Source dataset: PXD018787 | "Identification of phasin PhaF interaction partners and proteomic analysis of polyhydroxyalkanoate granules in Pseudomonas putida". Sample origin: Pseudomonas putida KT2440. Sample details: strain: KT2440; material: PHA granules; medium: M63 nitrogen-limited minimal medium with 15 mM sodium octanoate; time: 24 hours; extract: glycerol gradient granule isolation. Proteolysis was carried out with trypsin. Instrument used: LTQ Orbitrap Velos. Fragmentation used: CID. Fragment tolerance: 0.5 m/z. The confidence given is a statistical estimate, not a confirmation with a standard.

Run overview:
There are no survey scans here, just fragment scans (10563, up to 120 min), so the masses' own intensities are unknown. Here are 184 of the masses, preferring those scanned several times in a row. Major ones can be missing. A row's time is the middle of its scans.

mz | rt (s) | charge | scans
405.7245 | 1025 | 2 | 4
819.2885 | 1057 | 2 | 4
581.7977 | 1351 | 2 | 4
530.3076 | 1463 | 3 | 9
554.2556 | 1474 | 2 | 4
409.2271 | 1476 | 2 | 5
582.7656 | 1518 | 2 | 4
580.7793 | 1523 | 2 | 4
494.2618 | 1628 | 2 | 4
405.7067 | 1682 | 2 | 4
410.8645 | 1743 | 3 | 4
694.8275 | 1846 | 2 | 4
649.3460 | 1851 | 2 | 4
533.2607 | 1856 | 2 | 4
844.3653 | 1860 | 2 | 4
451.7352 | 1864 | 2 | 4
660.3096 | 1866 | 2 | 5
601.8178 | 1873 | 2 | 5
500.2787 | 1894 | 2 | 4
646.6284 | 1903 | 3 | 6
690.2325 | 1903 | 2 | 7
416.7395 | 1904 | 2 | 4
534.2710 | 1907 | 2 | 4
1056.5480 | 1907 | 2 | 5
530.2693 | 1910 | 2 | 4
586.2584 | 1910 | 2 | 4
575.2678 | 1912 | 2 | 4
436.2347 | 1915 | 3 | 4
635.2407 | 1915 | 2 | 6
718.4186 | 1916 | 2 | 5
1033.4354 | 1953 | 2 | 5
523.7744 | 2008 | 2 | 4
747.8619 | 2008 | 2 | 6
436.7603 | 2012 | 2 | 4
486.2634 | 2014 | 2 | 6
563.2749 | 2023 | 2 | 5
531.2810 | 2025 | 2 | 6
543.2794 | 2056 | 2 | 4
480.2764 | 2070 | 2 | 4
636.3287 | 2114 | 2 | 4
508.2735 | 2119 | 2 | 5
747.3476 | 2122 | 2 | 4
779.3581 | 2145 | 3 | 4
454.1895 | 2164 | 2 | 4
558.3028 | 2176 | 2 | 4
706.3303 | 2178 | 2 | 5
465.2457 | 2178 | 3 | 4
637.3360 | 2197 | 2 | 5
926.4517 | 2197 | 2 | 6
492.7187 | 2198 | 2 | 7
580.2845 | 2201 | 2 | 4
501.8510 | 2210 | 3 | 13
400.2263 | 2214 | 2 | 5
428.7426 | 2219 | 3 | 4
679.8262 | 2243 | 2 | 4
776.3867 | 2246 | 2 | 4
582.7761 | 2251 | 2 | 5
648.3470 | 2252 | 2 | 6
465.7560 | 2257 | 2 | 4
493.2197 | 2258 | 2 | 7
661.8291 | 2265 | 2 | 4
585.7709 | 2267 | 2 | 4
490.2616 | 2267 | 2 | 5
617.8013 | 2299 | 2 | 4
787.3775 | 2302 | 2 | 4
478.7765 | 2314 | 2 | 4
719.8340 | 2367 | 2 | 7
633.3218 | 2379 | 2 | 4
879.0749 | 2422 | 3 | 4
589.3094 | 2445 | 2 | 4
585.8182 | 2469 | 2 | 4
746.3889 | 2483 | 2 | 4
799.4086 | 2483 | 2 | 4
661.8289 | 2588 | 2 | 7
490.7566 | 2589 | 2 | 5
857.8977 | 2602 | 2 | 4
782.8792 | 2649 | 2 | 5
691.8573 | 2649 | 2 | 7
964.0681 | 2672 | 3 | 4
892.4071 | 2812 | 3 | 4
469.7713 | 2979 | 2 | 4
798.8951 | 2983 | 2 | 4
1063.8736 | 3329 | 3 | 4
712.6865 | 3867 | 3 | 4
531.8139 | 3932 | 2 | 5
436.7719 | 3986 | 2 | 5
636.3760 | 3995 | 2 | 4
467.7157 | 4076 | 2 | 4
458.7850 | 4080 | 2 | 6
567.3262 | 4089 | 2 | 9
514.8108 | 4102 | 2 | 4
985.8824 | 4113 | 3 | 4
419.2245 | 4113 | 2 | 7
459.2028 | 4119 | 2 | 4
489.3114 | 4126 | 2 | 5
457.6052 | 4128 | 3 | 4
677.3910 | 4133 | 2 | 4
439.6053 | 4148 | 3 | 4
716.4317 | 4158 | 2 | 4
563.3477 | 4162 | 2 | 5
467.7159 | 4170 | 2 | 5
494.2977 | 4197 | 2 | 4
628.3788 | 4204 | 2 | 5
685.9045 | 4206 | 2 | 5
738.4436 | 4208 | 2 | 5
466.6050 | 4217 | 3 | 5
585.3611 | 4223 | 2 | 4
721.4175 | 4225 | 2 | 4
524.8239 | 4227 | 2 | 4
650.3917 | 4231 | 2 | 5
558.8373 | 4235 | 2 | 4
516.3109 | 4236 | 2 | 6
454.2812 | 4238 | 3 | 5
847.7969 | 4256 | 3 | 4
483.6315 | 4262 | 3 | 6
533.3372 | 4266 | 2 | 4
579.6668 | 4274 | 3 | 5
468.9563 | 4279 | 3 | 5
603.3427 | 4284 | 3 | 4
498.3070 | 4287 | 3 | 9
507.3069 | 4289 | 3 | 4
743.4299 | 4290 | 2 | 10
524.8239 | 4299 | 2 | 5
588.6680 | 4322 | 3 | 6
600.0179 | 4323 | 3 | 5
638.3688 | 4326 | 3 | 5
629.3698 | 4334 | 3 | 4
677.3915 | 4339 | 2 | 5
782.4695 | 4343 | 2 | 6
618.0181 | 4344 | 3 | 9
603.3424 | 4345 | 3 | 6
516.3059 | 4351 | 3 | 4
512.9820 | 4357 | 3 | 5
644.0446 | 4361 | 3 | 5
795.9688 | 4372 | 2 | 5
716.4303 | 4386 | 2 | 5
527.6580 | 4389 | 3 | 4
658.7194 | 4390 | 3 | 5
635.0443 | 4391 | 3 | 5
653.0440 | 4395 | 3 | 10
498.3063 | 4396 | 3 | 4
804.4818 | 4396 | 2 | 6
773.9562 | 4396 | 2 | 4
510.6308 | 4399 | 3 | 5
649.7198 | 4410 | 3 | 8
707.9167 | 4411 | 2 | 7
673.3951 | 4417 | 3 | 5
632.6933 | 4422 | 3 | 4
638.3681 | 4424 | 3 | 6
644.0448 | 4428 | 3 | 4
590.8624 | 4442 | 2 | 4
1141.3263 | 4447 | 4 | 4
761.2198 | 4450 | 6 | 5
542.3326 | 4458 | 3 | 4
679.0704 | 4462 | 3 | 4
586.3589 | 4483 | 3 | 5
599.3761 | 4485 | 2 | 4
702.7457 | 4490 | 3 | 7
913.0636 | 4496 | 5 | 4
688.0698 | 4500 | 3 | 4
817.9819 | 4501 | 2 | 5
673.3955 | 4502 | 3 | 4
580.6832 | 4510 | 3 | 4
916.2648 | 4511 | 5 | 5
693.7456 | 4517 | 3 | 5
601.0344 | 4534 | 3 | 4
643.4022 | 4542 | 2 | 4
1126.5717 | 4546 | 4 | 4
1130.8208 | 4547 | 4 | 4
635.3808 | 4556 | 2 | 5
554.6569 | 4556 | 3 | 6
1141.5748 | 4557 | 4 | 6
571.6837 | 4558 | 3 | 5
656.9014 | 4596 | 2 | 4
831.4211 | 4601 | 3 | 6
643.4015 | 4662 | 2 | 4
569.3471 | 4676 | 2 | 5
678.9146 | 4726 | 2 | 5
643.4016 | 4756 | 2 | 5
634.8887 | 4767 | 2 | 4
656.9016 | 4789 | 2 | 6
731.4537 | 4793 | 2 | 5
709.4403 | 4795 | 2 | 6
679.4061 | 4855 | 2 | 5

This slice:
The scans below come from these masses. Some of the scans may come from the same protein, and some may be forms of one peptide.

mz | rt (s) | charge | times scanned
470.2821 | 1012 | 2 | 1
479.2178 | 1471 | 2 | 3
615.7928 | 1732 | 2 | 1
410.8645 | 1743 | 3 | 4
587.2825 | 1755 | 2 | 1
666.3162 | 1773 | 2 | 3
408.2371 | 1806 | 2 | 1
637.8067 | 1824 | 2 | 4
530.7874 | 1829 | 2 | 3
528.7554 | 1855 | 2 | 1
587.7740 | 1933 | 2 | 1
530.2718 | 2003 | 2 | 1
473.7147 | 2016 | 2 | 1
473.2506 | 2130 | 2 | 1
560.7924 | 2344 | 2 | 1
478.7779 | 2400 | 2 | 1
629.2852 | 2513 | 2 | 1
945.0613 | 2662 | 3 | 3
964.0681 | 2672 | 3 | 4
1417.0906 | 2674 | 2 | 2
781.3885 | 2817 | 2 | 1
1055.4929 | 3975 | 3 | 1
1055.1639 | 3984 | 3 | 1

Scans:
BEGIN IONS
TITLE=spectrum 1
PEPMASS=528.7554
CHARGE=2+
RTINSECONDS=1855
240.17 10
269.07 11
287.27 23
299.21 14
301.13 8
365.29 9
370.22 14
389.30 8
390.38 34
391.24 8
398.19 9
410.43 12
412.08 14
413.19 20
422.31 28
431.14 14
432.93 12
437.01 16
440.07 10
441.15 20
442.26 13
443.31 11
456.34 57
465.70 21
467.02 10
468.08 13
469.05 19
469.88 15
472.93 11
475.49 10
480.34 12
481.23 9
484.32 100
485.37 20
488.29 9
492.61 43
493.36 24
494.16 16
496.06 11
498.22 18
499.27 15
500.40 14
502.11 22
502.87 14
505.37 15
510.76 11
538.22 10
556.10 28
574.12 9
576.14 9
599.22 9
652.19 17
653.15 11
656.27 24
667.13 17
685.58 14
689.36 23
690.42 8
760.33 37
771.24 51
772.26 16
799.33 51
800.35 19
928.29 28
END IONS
Best match: KEFFDSQR
Confidence: secure, 99%
Not ruled out: none
Source protein: Outer membrane porin F (oprF, Q88L46)
Fragment matches: 240.17 (b2-H2O); 390.38 (y3); 391.24 (y3 isotope); 652.19 (y5); 667.13 (b5); 799.33 (y6); 800.35 (y6 isotope); 928.29 (y7)

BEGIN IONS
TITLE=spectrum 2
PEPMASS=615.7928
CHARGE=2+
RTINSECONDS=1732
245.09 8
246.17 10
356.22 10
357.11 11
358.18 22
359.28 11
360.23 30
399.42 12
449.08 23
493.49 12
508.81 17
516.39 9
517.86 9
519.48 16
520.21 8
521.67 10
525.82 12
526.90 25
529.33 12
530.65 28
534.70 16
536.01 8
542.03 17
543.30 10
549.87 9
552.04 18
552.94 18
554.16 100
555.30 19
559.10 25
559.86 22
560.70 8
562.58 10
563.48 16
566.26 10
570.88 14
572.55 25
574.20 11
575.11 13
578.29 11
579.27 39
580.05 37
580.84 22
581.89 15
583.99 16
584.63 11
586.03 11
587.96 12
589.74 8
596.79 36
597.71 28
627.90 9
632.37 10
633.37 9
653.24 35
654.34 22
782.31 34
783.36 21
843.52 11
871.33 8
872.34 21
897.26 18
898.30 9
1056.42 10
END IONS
Best match: LGYDEVH(cam)NAR
Confidence: probable, 90%
Not ruled out: none
Source protein: Outer membrane porin F (oprF, Q88L46)
Fragment matches: 246.17 (y2); 360.23 (y3); 449.08 (b4); 530.65 (y8++); 554.16 (y4); 555.30 (y4 isotope); 578.29 (b5); 653.24 (y5); 782.31 (y6); 783.36 (y6 isotope); 871.33 (b7); 897.26 (y7); 898.30 (y7 isotope); 1056.42 (b9)

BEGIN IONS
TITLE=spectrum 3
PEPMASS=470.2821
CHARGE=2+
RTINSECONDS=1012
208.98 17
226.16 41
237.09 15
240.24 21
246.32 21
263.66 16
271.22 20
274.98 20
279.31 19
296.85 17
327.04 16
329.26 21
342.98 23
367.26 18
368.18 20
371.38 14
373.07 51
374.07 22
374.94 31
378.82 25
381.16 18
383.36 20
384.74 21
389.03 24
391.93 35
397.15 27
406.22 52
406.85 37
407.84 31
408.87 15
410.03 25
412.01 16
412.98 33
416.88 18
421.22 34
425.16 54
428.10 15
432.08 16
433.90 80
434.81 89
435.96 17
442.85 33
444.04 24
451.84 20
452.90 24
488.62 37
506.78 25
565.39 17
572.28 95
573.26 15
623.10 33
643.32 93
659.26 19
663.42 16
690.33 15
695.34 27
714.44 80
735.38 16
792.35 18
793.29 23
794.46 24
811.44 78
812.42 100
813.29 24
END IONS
Best match: KPAAPTQVK
Confidence: secure, 99%
Not ruled out: none
Source protein: ABC-type transport auxiliary lipoprotein component domain-containing protein (PP_4911, Q88DB6)
Fragment matches: 226.16 (b2); 368.18 (b4); 406.22 (y8++); 572.28 (y5); 573.26 (y5 isotope); 643.32 (y6); 714.44 (y7); 794.46 (y8-NH3); 811.44 (y8)

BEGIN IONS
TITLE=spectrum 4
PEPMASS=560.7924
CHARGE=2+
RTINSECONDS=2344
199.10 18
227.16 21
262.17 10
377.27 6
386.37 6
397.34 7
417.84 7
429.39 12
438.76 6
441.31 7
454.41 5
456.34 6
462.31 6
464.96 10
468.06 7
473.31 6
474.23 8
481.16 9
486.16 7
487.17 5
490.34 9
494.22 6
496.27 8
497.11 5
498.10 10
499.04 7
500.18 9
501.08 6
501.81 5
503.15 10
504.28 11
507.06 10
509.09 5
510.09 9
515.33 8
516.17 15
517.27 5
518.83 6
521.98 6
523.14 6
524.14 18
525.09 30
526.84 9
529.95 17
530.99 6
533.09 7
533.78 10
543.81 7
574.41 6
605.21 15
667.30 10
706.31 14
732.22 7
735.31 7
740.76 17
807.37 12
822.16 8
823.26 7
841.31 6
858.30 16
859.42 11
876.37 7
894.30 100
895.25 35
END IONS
Best match: LISTTDLDSR
Confidence: secure, 99%
Not ruled out: none
Source protein: Aerotaxis receptor (PP_4521, Q88EE4)
Fragment matches: 199.10 (a2); 227.16 (b2); 262.17 (y2); 377.27 (y3); 397.34 (b4-H2O); 473.31 (y4-NH3); 490.34 (y4); 504.28 (y9++); 516.17 (b5); 517.27 (b5 isotope); 605.21 (y5); 706.31 (y6); 807.37 (y7); 859.42 (b8); 876.37 (y8-H2O); 894.30 (y8); 895.25 (y8 isotope)

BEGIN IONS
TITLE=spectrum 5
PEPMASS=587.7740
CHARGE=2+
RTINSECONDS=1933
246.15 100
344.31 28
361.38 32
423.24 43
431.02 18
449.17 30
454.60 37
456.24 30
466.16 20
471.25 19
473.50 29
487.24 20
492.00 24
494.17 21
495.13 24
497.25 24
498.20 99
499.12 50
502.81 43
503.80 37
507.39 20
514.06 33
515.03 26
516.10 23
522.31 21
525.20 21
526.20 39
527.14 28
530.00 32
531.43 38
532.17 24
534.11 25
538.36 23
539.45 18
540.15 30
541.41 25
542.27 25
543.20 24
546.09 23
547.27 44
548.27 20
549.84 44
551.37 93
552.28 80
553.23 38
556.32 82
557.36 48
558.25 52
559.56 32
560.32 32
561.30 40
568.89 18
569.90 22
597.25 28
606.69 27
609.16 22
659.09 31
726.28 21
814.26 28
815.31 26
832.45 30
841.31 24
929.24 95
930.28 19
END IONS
Against scan 2, the neutral mass is about 56.04 Da lighter. The peaks in common include scan 2's b4 and y2. Moved by the same mass, divided by the ion's charge: scan 2's y4 to 498.20, y5 to 597.25, y6 to 726.28, y7 to 841.31, y8++ to 502.81.
Best match: LGYDEVHN(deam)AR
Confidence: secure, 99%
Not ruled out: none
Source protein: Outer membrane porin F (oprF, Q88L46)
Fragment matches: 246.15 (y2); 361.38 (y3); 431.02 (b4-H2O); 449.17 (b4); 498.20 (y4); 502.81 (y8++); 531.43 (y9++); 597.25 (y5); 726.28 (y6); 814.26 (b7); 841.31 (y7); 929.24 (b8); 930.28 (b8 isotope)

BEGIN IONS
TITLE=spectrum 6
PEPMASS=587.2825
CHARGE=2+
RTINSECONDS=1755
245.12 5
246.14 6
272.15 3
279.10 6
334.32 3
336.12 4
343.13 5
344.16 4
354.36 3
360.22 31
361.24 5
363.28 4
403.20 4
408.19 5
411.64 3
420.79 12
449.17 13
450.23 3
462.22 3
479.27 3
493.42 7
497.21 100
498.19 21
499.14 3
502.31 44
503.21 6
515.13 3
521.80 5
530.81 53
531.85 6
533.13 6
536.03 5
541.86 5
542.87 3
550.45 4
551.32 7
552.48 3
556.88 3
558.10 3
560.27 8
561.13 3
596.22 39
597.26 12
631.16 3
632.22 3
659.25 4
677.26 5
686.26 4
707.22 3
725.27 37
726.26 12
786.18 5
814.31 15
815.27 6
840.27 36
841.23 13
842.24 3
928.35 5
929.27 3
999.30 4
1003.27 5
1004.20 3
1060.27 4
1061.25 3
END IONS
Relative to scan 2, this peptide measures about 57.02 Da lighter. Shared peaks include scan 2's b4, y2 and y3. Moved by the same mass: scan 2's b7 to 814.31, y4 to 497.21, y5 to 596.22, y6 to 725.27, y7 to 840.27.
Best match: LGYDEVHNAR
Confidence: secure, 99%
Not ruled out: none
Source protein: Outer membrane porin F (oprF, Q88L46)
Fragment matches: 246.14 (y2); 343.13 (y3-NH3); 360.22 (y3); 361.24 (y3 isotope); 420.79 (y7++); 449.17 (b4); 450.23 (b4 isotope); 479.27 (y4-H2O); 497.21 (y4); 498.19 (y4 isotope); 502.31 (y8++); 530.81 (y9++); 560.27 (b5-H2O); 561.13 (b5-H2O isotope); 596.22 (y5); 597.26 (y5 isotope); 659.25 (b6-H2O); 677.26 (b6); 707.22 (y6-H2O); 725.27 (y6); 726.26 (y6 isotope); 814.31 (b7); 815.27 (b7 isotope); 840.27 (y7); 841.23 (y7 isotope); 928.35 (b8); 929.27 (b8 isotope)

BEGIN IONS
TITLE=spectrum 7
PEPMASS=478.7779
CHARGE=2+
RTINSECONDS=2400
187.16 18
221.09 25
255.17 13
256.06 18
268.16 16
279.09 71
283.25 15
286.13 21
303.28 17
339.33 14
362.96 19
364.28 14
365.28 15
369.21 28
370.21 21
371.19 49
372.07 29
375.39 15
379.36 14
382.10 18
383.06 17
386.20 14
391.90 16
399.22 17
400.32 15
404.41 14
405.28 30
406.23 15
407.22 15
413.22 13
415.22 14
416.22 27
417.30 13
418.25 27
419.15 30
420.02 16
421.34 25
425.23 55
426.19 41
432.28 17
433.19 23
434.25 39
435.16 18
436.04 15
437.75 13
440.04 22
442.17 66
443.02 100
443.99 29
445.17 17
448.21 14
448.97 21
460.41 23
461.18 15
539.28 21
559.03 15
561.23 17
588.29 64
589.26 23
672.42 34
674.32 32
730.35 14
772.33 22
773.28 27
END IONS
Best match: LAALGIDQR
Confidence: probable, 90%
Not ruled out: none
Source protein: RND efflux transporter (PP_5173, Q88CK7)
Fragment matches: 256.06 (b3); 303.28 (y2); 369.21 (b4); 418.25 (y3); 539.28 (b6); 588.29 (y5); 589.26 (y5 isotope); 772.33 (y7)

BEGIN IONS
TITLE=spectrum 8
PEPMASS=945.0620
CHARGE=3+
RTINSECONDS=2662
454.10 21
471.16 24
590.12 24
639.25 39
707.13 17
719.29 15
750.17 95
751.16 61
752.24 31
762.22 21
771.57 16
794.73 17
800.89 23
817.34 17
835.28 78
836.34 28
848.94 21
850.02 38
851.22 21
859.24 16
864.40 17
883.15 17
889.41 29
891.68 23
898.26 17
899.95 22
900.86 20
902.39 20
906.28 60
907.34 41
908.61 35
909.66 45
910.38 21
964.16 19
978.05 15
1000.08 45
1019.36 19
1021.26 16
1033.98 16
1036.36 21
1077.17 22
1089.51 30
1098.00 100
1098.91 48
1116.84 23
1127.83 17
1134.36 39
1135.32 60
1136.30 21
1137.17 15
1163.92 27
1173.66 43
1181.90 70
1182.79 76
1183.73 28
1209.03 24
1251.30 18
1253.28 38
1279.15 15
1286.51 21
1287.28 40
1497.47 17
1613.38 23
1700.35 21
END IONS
Best match: QAEAAPAPVAEVC(cam)SDSDNDGVC(cam)DNVDK
Confidence: secure, 99%
Not ruled out: none
Source protein: Outer membrane porin F (oprF, Q88L46)
Fragment matches: 471.16 (b5); 590.12 (y5); 639.25 (b7); 719.29 (b8-NH3); 750.17 (y6); 817.34 (b9-H2O); 835.28 (b9); 836.34 (b9 isotope); 850.02 (b17++ or y15++); 899.95 (y16++); 906.28 (y8); 907.34 (y8 isotope); 964.16 (y17++ or b19++); 1000.08 (y18++); 1021.26 (y9); 1098.00 (y20++); 1134.36 (b12); 1135.32 (y10); 1136.30 (y10 isotope); 1181.90 (y22++); 1253.28 (y24++); 1286.51 (b25++)

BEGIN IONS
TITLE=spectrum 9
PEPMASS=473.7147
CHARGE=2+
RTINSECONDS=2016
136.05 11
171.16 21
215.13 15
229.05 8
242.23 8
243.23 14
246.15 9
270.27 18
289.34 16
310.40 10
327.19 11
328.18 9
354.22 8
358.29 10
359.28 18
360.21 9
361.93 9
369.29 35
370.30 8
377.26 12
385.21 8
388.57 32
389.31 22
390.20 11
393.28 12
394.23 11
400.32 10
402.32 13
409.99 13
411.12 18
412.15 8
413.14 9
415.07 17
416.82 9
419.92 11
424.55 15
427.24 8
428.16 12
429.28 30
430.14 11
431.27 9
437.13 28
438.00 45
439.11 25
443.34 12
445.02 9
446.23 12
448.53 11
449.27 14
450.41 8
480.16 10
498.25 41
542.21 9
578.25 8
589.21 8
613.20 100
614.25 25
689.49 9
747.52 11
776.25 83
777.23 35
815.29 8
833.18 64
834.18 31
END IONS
Against scan 6, the neutral mass is about 227.14 Da lighter. Recurring here: that scan's b4. Moved by the same mass, divided by the ion's charge: scan 6's y4 to 270.27 (y2 here), y5 to 369.29 (y3 here), y6 to 498.25 (y4 here), y7 to 613.20 (y5 here), y8++ to 388.57 (y6++ here).
Best match: LGYDEVHN
Confidence: secure, 99%
Not ruled out: none
Source protein: Outer membrane porin F (oprF, Q88L46)
Fragment matches: 136.05 (immonium Y); 171.16 (b2); 270.27 (y2); 369.29 (y3); 370.30 (y3 isotope); 388.57 (y6++); 449.27 (b4); 498.25 (y4); 578.25 (b5); 613.20 (y5); 614.25 (y5 isotope); 776.25 (y6); 777.23 (y6 isotope); 833.18 (y7); 834.18 (y7 isotope)

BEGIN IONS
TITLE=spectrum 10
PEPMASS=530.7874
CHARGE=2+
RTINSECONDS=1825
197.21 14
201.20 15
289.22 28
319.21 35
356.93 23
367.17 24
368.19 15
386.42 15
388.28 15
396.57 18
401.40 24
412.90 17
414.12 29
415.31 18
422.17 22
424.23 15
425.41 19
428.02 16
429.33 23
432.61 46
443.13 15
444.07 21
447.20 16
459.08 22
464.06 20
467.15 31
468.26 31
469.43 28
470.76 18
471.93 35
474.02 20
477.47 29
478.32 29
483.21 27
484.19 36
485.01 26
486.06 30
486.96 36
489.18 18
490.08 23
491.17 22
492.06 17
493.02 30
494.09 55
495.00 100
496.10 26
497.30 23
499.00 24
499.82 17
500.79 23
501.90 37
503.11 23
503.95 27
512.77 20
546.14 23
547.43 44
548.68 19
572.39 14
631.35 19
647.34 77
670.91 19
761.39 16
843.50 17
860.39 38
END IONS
Best match: no reliable match

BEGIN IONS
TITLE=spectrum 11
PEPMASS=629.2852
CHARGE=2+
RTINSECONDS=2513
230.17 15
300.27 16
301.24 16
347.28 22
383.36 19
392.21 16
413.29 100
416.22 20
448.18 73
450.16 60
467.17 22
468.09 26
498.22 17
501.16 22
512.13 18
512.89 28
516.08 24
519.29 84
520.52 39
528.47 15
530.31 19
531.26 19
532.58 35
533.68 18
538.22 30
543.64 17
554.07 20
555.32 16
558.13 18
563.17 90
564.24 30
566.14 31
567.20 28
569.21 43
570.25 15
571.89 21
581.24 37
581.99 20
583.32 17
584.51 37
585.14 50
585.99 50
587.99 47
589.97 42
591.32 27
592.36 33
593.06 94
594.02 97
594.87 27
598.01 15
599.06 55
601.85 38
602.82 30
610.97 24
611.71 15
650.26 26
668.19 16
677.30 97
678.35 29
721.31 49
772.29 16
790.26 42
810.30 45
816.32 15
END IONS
Best match: (pyro)-QPDGSLSAATDGR
Confidence: secure, 99%
Not ruled out: none
Source protein: ABC-type transport auxiliary lipoprotein component domain-containing protein (PP_4911, Q88DB6)
Fragment matches: 347.28 (y3); 448.18 (y4); 450.16 (b5-H2O); 468.09 (b5); 519.29 (y5); 563.17 (b6-H2O); 581.24 (b6); 650.26 (b7-H2O); 668.19 (b7); 677.30 (y7); 678.35 (y7 isotope); 721.31 (b8-H2O); 790.26 (y8); 810.30 (b9)

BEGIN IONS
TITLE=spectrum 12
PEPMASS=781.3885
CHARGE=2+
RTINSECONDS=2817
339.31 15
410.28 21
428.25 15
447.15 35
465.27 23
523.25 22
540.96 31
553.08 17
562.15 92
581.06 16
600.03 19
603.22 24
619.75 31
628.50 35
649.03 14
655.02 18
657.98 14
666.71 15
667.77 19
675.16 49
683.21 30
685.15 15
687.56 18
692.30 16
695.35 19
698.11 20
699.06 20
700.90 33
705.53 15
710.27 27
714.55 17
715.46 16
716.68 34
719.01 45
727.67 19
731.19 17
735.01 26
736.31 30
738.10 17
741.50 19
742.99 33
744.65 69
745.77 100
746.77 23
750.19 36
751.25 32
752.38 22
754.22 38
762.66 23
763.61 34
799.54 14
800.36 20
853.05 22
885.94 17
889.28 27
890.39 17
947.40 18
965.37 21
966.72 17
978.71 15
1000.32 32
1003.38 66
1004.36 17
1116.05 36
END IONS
Best match: ESASAINITLN(deam)GSQR
Confidence: outside chance, 35%
Not ruled out: something else - favoured, 65%
Source protein: Alcohol dehydrogenase cytochrome c subunit (adhB, Q88GU4), if the peptide is right
Fragment matches: 447.15 (y4); 562.15 (y5); 675.16 (y6); 716.68 (y14++); 889.28 (y8); 890.39 (y8 isotope); 1000.32 (b10); 1003.38 (y9); 1004.36 (y9 isotope)

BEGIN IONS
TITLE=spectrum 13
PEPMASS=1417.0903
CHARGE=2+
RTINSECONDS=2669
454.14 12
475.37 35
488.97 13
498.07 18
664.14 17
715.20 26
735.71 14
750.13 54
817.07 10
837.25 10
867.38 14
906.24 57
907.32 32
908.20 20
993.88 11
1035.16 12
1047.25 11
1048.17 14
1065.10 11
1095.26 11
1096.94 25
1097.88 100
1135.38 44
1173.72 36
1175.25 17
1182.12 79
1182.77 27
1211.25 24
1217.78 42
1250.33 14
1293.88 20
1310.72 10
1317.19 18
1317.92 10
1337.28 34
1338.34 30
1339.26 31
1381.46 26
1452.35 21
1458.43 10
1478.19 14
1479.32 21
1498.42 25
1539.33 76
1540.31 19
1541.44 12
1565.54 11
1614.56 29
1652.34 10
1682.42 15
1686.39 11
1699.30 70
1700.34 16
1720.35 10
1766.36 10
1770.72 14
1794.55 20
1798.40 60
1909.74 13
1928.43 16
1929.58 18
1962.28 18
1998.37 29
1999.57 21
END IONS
The same neutral mass as scan 8, at another charge and at about the same time. The peaks in common include scan 8's y6, y10, y20++ and y22++.
Best match: QAEAAPAPVAEVC(cam)SDSDNDGVC(cam)DNVDK
Confidence: secure, 99%
Not ruled out: none
Source protein: Outer membrane porin F (oprF, Q88L46)
Fragment matches: 454.14 (b5-NH3); 475.37 (y4); 750.13 (y6); 817.07 (b9-H2O); 906.24 (y8 or b10); 1035.16 (b11); 1097.88 (y20++); 1135.38 (y10); 1182.12 (y22++); 1217.78 (y23++); 1250.33 (y11); 1337.28 (y12); 1338.34 (y12 isotope); 1381.46 (b14); 1452.35 (y13); 1479.32 (b15-NH3); 1539.33 (y14); 1540.31 (y14 isotope); 1565.54 (b16-H2O); 1682.42 (y15-NH3); 1699.30 (y15); 1700.34 (y15 isotope); 1794.55 (b18-H2O); 1798.40 (y16); 1909.74 (b19-H2O); 1998.37 (y18)

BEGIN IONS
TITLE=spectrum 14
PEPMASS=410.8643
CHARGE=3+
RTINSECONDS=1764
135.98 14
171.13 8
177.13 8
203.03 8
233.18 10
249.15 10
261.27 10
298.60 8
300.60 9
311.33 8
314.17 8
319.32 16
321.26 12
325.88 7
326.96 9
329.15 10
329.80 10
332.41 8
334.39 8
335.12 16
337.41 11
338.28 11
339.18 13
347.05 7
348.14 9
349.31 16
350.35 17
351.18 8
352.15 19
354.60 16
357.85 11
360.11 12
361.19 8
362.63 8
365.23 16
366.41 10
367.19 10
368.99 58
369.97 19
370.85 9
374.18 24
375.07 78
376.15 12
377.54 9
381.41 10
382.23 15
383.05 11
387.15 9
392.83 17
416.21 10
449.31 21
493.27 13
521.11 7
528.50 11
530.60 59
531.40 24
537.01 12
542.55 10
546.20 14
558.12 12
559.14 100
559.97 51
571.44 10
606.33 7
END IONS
Best match: LGYDE(cam)VHNAR
Confidence: outside chance, 35%
Not ruled out: LGYD(cam)EVHNAR - outside chance, 25%; LGYDEVH(cam)NAR - outside chance, 15%; something else - outside chance, 25%
Localization is not certain.
Source protein: Outer membrane porin F (oprF, Q88L46), if the peptide is right
Fragment matches, taking the likeliest candidate: 135.98 (immonium Y); 171.13 (b2); 360.11 (y3); 449.31 (y7++ or b4); 493.27 (b8++); 530.60 (y8++); 559.14 (y9++)

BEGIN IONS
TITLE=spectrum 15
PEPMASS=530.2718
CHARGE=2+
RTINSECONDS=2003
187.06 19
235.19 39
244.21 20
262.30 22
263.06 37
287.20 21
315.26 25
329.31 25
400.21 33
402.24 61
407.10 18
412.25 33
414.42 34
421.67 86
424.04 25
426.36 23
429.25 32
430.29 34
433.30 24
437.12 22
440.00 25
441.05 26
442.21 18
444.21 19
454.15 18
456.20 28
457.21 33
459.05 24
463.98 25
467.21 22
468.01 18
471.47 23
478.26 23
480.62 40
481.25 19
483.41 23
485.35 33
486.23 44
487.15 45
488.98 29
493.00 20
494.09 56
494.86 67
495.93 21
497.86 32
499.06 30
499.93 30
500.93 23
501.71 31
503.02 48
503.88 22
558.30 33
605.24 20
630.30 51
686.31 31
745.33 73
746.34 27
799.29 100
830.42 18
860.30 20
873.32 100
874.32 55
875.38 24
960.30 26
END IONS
Best match: VSGADIDQVR
Confidence: secure, 99%
Not ruled out: none
Source protein: RND efflux transporter (PP_5173, Q88CK7)
Fragment matches: 187.06 (b2); 244.21 (b3); 287.20 (a4); 315.26 (b4); 402.24 (y3); 430.29 (b5); 480.62 (y9++); 630.30 (y5); 745.33 (y6); 746.34 (y6 isotope); 873.32 (y8); 874.32 (y8 isotope); 960.30 (y9)

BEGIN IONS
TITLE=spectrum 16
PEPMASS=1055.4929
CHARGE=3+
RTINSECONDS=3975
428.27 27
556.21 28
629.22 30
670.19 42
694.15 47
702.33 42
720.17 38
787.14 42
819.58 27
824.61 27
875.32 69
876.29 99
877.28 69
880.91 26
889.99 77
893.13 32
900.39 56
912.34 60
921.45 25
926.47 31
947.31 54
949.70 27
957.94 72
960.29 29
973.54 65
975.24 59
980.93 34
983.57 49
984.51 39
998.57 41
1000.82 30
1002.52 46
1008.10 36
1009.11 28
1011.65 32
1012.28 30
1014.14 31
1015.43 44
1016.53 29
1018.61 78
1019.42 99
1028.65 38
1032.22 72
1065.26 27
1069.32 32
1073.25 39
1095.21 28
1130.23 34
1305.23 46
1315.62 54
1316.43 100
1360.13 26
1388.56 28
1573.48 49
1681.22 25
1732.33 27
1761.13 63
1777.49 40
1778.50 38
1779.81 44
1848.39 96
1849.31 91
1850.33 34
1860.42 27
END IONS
Best match: AGVEAQYN(deam)IDQGDTEWAPSVGVGLNFGGSPK
Confidence: uncertain, 55%
Not ruled out: AGVEAQYNIDQGDTEWAPSVGVGLNFGGSPK via the M+1 peak - outside chance, 15%; AGVEAQYNIDQ(deam)GDTEWAPSVGVGLNFGGSPK - outside chance, 5%; something else - outside chance, 25%
Source protein: Outer membrane porin F (oprF, Q88L46), if the peptide is right
Fragment matches, taking the likeliest candidate: 556.21 (b6); 694.15 (y15++); 787.14 (y16++); 876.29 (y9); 877.28 (y9 isotope); 880.91 (b16-H2O++); 889.99 (b16++); 947.31 (b9); 973.54 (b18++); 975.24 (y10); 1032.22 (y11); 1095.21 (b21++); 1305.23 (y25++); 1315.62 (y14)

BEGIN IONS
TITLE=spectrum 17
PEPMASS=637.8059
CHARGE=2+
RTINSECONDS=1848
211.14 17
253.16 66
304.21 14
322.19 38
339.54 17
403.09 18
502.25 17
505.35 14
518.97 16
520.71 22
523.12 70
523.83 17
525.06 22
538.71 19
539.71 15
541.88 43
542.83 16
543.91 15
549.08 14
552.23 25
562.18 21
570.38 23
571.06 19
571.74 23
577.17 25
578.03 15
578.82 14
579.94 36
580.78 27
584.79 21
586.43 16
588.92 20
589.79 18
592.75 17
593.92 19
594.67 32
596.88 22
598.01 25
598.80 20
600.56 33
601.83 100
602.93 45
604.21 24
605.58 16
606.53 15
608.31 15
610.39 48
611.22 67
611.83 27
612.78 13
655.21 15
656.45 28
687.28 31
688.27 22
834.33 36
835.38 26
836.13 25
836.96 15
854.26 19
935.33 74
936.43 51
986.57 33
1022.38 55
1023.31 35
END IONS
Best match: DHSTFANVGAGAK
Confidence: secure, 99%
Not ruled out: none
Source protein: Outer membrane porin F (oprF, Q88L46)
Fragment matches: 403.09 (y5); 502.25 (y6); 687.28 (y8); 834.33 (y9); 854.26 (b8-H2O); 935.33 (y10); 936.43 (y10 isotope); 1022.38 (y11); 1023.31 (y11 isotope)

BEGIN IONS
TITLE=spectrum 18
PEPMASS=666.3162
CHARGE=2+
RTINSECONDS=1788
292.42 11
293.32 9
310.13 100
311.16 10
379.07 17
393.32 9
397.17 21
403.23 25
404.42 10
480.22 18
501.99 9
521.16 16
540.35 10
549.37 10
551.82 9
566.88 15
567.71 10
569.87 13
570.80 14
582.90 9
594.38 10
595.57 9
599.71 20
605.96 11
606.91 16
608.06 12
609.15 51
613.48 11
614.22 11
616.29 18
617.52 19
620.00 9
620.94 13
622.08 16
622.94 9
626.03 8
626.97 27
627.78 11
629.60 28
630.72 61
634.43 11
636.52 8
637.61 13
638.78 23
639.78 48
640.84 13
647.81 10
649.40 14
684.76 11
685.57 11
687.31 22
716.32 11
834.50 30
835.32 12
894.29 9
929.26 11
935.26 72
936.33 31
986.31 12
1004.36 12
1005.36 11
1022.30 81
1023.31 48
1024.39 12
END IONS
Compared with scan 17, the neutral mass is about 57.02 Da heavier. Recurring here: that scan's y5, y8 and y9.
Best match: DH(cam)STFANVGAGAK
Confidence: uncertain, 50%
Not ruled out: (cam)-DHSTFANVGAGAK - outside chance, 15%; D(cam)HSTFANVGAGAK - outside chance, 5%; something else - outside chance, 30%
Localization is not certain.
Source protein: Outer membrane porin F (oprF, Q88L46), if the peptide is right
Fragment matches, taking the likeliest candidate: 310.13 (b2); 379.07 (b3-H2O); 397.17 (b3); 403.23 (y5); 404.42 (y5 isotope); 480.22 (b4-H2O); 609.15 (y12++); 616.29 (y7); 687.31 (y8); 716.32 (b6); 834.50 (y9); 835.32 (y9 isotope)

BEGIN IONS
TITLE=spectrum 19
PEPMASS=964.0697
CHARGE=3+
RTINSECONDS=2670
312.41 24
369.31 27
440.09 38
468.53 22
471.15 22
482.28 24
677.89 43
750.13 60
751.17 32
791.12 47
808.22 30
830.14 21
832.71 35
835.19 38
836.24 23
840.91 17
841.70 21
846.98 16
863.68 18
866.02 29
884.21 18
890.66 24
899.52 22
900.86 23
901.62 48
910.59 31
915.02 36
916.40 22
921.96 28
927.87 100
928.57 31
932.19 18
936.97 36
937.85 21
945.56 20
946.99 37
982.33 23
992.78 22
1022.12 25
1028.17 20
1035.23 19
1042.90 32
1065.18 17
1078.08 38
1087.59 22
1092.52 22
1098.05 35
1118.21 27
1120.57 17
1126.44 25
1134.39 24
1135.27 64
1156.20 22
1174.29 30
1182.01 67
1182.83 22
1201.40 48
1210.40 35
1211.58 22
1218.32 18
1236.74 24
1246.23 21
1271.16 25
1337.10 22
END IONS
Best match: QAE(cam)AAPAPVAEVC(cam)SDSDNDGVC(cam)DNVDK
Confidence: outside chance, 10%
Not ruled out: (cam)-QAEAAPAPVAEVC(cam)SDSDNDGVC(cam)DNVDK - outside chance, 10%; QAEAAPAPVAE(cam)VC(cam)SDSDNDGVC(cam)DNVDK - outside chance, 5%; something else - favoured, 75%
Localization is not certain.
Source protein: Outer membrane porin F (oprF, Q88L46), if the peptide is right
Fragment matches, taking the likeliest candidate: 750.13 (y6); 751.17 (y6 isotope); 945.56 (b10-H2O); 992.78 (b19++); 1092.52 (b11); 1098.05 (y20++); 1135.27 (y10); 1182.01 (y22++)

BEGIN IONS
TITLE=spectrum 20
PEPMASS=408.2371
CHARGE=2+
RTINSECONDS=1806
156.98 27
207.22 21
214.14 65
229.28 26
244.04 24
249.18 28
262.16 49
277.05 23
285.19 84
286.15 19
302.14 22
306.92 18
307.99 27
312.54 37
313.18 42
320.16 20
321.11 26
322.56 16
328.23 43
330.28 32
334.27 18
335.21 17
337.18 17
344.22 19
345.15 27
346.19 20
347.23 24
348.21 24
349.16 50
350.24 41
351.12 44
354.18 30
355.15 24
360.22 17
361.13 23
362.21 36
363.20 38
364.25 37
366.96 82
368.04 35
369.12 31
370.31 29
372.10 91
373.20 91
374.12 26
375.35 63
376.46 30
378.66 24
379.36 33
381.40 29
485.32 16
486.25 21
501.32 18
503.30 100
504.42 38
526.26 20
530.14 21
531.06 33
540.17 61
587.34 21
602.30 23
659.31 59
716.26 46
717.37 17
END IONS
Best match: VGGVQLSR
Confidence: secure, 99%
Not ruled out: none
Source protein: Usher protein (PP_2362, Q88KC8)
Fragment matches: 214.14 (b3); 262.16 (y2); 313.18 (b4); 330.28 (y6++); 375.35 (y3); 485.32 (y4-H2O); 486.25 (y4-NH3); 503.30 (y4); 504.42 (y4 isotope); 602.30 (y5); 659.31 (y6)

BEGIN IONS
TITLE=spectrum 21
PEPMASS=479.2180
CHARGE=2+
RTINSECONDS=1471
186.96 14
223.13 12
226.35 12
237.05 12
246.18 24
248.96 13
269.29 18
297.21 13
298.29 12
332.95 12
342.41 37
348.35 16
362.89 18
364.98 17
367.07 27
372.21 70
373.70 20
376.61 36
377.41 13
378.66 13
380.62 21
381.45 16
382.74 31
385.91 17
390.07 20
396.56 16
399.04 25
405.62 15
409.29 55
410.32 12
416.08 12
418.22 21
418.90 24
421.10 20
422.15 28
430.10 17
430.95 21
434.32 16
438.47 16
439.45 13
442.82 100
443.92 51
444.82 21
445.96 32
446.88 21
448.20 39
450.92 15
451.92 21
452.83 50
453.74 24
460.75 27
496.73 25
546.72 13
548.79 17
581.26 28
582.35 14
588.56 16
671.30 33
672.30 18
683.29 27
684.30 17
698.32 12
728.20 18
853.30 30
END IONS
Best match: NDM(ox)TAYVK
Confidence: probable, 90%
Not ruled out: none
Source protein: Isocitrate lyase (aceA, Q88FI0)
Fragment matches: 246.18 (y2); 409.29 (y3); 410.32 (y3 isotope); 581.26 (y5); 582.35 (y5 isotope); 728.20 (y6)

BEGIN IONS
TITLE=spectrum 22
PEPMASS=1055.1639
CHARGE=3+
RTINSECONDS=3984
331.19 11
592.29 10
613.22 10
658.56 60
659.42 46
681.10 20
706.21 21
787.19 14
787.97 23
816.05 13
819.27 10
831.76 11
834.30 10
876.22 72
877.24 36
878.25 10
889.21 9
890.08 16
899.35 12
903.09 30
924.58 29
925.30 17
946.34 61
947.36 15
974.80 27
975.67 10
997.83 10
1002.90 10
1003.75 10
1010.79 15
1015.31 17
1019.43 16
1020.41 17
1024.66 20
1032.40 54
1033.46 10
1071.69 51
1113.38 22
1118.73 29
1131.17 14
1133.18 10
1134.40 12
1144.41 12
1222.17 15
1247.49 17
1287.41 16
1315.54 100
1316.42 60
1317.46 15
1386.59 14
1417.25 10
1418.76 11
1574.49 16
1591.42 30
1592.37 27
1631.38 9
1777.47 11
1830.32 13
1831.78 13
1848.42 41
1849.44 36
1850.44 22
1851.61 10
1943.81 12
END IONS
Best match: AGVEAQYNIDQGDTEWAPSVGVGLNFGGSPK
Confidence: probable, 90%
Not ruled out: none
Source protein: Outer membrane porin F (oprF, Q88L46)
Fragment matches: 331.19 (y3); 592.29 (y6); 658.56 (y14++); 706.21 (y7); 787.19 (b15-H2O++ or y16++); 819.27 (y8); 876.22 (y9); 877.24 (y9 isotope); 889.21 (b16++); 925.30 (b17++); 946.34 (b9); 947.36 (b9 isotope); 1015.31 (y11-NH3); 1032.40 (y11); 1033.46 (y11 isotope); 1113.38 (y12-H2O); 1144.41 (b22++); 1315.54 (y14); 1316.42 (y14 isotope); 1386.59 (y15); 1417.25 (b28++); 1574.49 (b15-NH3); 1591.42 (b15); 1592.37 (b15 isotope)

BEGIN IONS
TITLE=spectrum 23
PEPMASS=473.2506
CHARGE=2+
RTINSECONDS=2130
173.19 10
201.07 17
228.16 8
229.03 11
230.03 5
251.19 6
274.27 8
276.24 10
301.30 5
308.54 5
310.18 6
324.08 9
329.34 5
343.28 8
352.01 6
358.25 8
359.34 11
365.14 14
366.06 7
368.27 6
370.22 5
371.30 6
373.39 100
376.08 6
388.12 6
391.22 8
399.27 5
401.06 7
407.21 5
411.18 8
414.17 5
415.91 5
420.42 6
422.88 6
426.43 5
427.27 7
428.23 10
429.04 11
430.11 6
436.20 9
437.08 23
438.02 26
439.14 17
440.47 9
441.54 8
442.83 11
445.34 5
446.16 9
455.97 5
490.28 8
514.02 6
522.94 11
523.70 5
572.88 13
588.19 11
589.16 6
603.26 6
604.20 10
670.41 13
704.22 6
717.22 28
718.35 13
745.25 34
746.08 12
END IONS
Best match: LNDLVDTR
Confidence: probable, 95%
Not ruled out: none
Source protein: Multidrug efflux transport system-membrane subunit (mdtB, A0A140FWF8)
Fragment matches: 228.16 (b2); 276.24 (y2); 343.28 (b3); 391.22 (y3); 490.28 (y4); 603.26 (y5); 670.41 (b6)

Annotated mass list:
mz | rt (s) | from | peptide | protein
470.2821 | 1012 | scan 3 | KPAAPTQVK | ABC-type transport auxiliary lipoprotein component domain-containing protein (Q88DB6)
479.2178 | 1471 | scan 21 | NDM(ox)TAYVK | aceA
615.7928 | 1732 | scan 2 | LGYDEVH(cam)NAR | oprF
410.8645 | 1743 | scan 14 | LGYDE(cam)VHNAR (only a guess) | oprF, if the peptide is right
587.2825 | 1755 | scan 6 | LGYDEVHNAR | oprF
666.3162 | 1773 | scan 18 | DH(cam)STFANVGAGAK (uncertain) | oprF, if the peptide is right
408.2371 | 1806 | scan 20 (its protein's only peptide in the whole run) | VGGVQLSR | Usher protein (Q88KC8) (rests on one peptide)
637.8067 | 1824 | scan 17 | DHSTFANVGAGAK | oprF
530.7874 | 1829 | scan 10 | unknown | -
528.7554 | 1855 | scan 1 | KEFFDSQR | oprF
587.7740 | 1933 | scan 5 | LGYDEVHN(deam)AR | oprF
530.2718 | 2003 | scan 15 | VSGADIDQVR | RND efflux transporter (Q88CK7)
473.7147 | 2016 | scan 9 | LGYDEVHN | oprF
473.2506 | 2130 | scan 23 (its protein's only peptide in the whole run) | LNDLVDTR | mdtB (rests on one peptide)
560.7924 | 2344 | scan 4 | LISTTDLDSR | Aerotaxis receptor (Q88EE4)
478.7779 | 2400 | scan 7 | LAALGIDQR | RND efflux transporter (Q88CK7)
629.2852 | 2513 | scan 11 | (pyro)-QPDGSLSAATDGR | ABC-type transport auxiliary lipoprotein component domain-containing protein (Q88DB6)
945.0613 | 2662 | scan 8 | QAEAAPAPVAEVC(cam)SDSDNDGVC(cam)DNVDK | oprF
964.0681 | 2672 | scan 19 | QAE(cam)AAPAPVAEVC(cam)SDSDNDGVC(cam)DNVDK (only a guess) | oprF, if the peptide is right
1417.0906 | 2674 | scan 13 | QAEAAPAPVAEVC(cam)SDSDNDGVC(cam)DNVDK | oprF
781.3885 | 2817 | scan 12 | ESASAINITLN(deam)GSQR (only a guess) | adhB, if the peptide is right
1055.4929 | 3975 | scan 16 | AGVEAQYN(deam)IDQGDTEWAPSVGVGLNFGGSPK (uncertain) | oprF, if the peptide is right
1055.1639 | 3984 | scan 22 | AGVEAQYNIDQGDTEWAPSVGVGLNFGGSPK | oprF

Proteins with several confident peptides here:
- Scans 1, 2, 5, 6, 8, 9, 13, 17 and 22: 6 peptides of Outer membrane porin F (oprF, Q88L46). These scans cover residues 38-45, 70-79, 128-140 and 151-208 of its 344 residues. Scans 14, 16, 18 and 19 may belong here too.
- Scans 3 and 11: 2 peptides of ABC-type transport auxiliary lipoprotein component domain-containing protein (PP_4911, Q88DB6). These scans cover residues 83-95 and 220-228 of its 251 residues.
- Scans 7 and 15: 2 peptides of RND efflux transporter (PP_5173, Q88CK7). These scans cover residues 198-206 and 668-677 of its 1017 residues.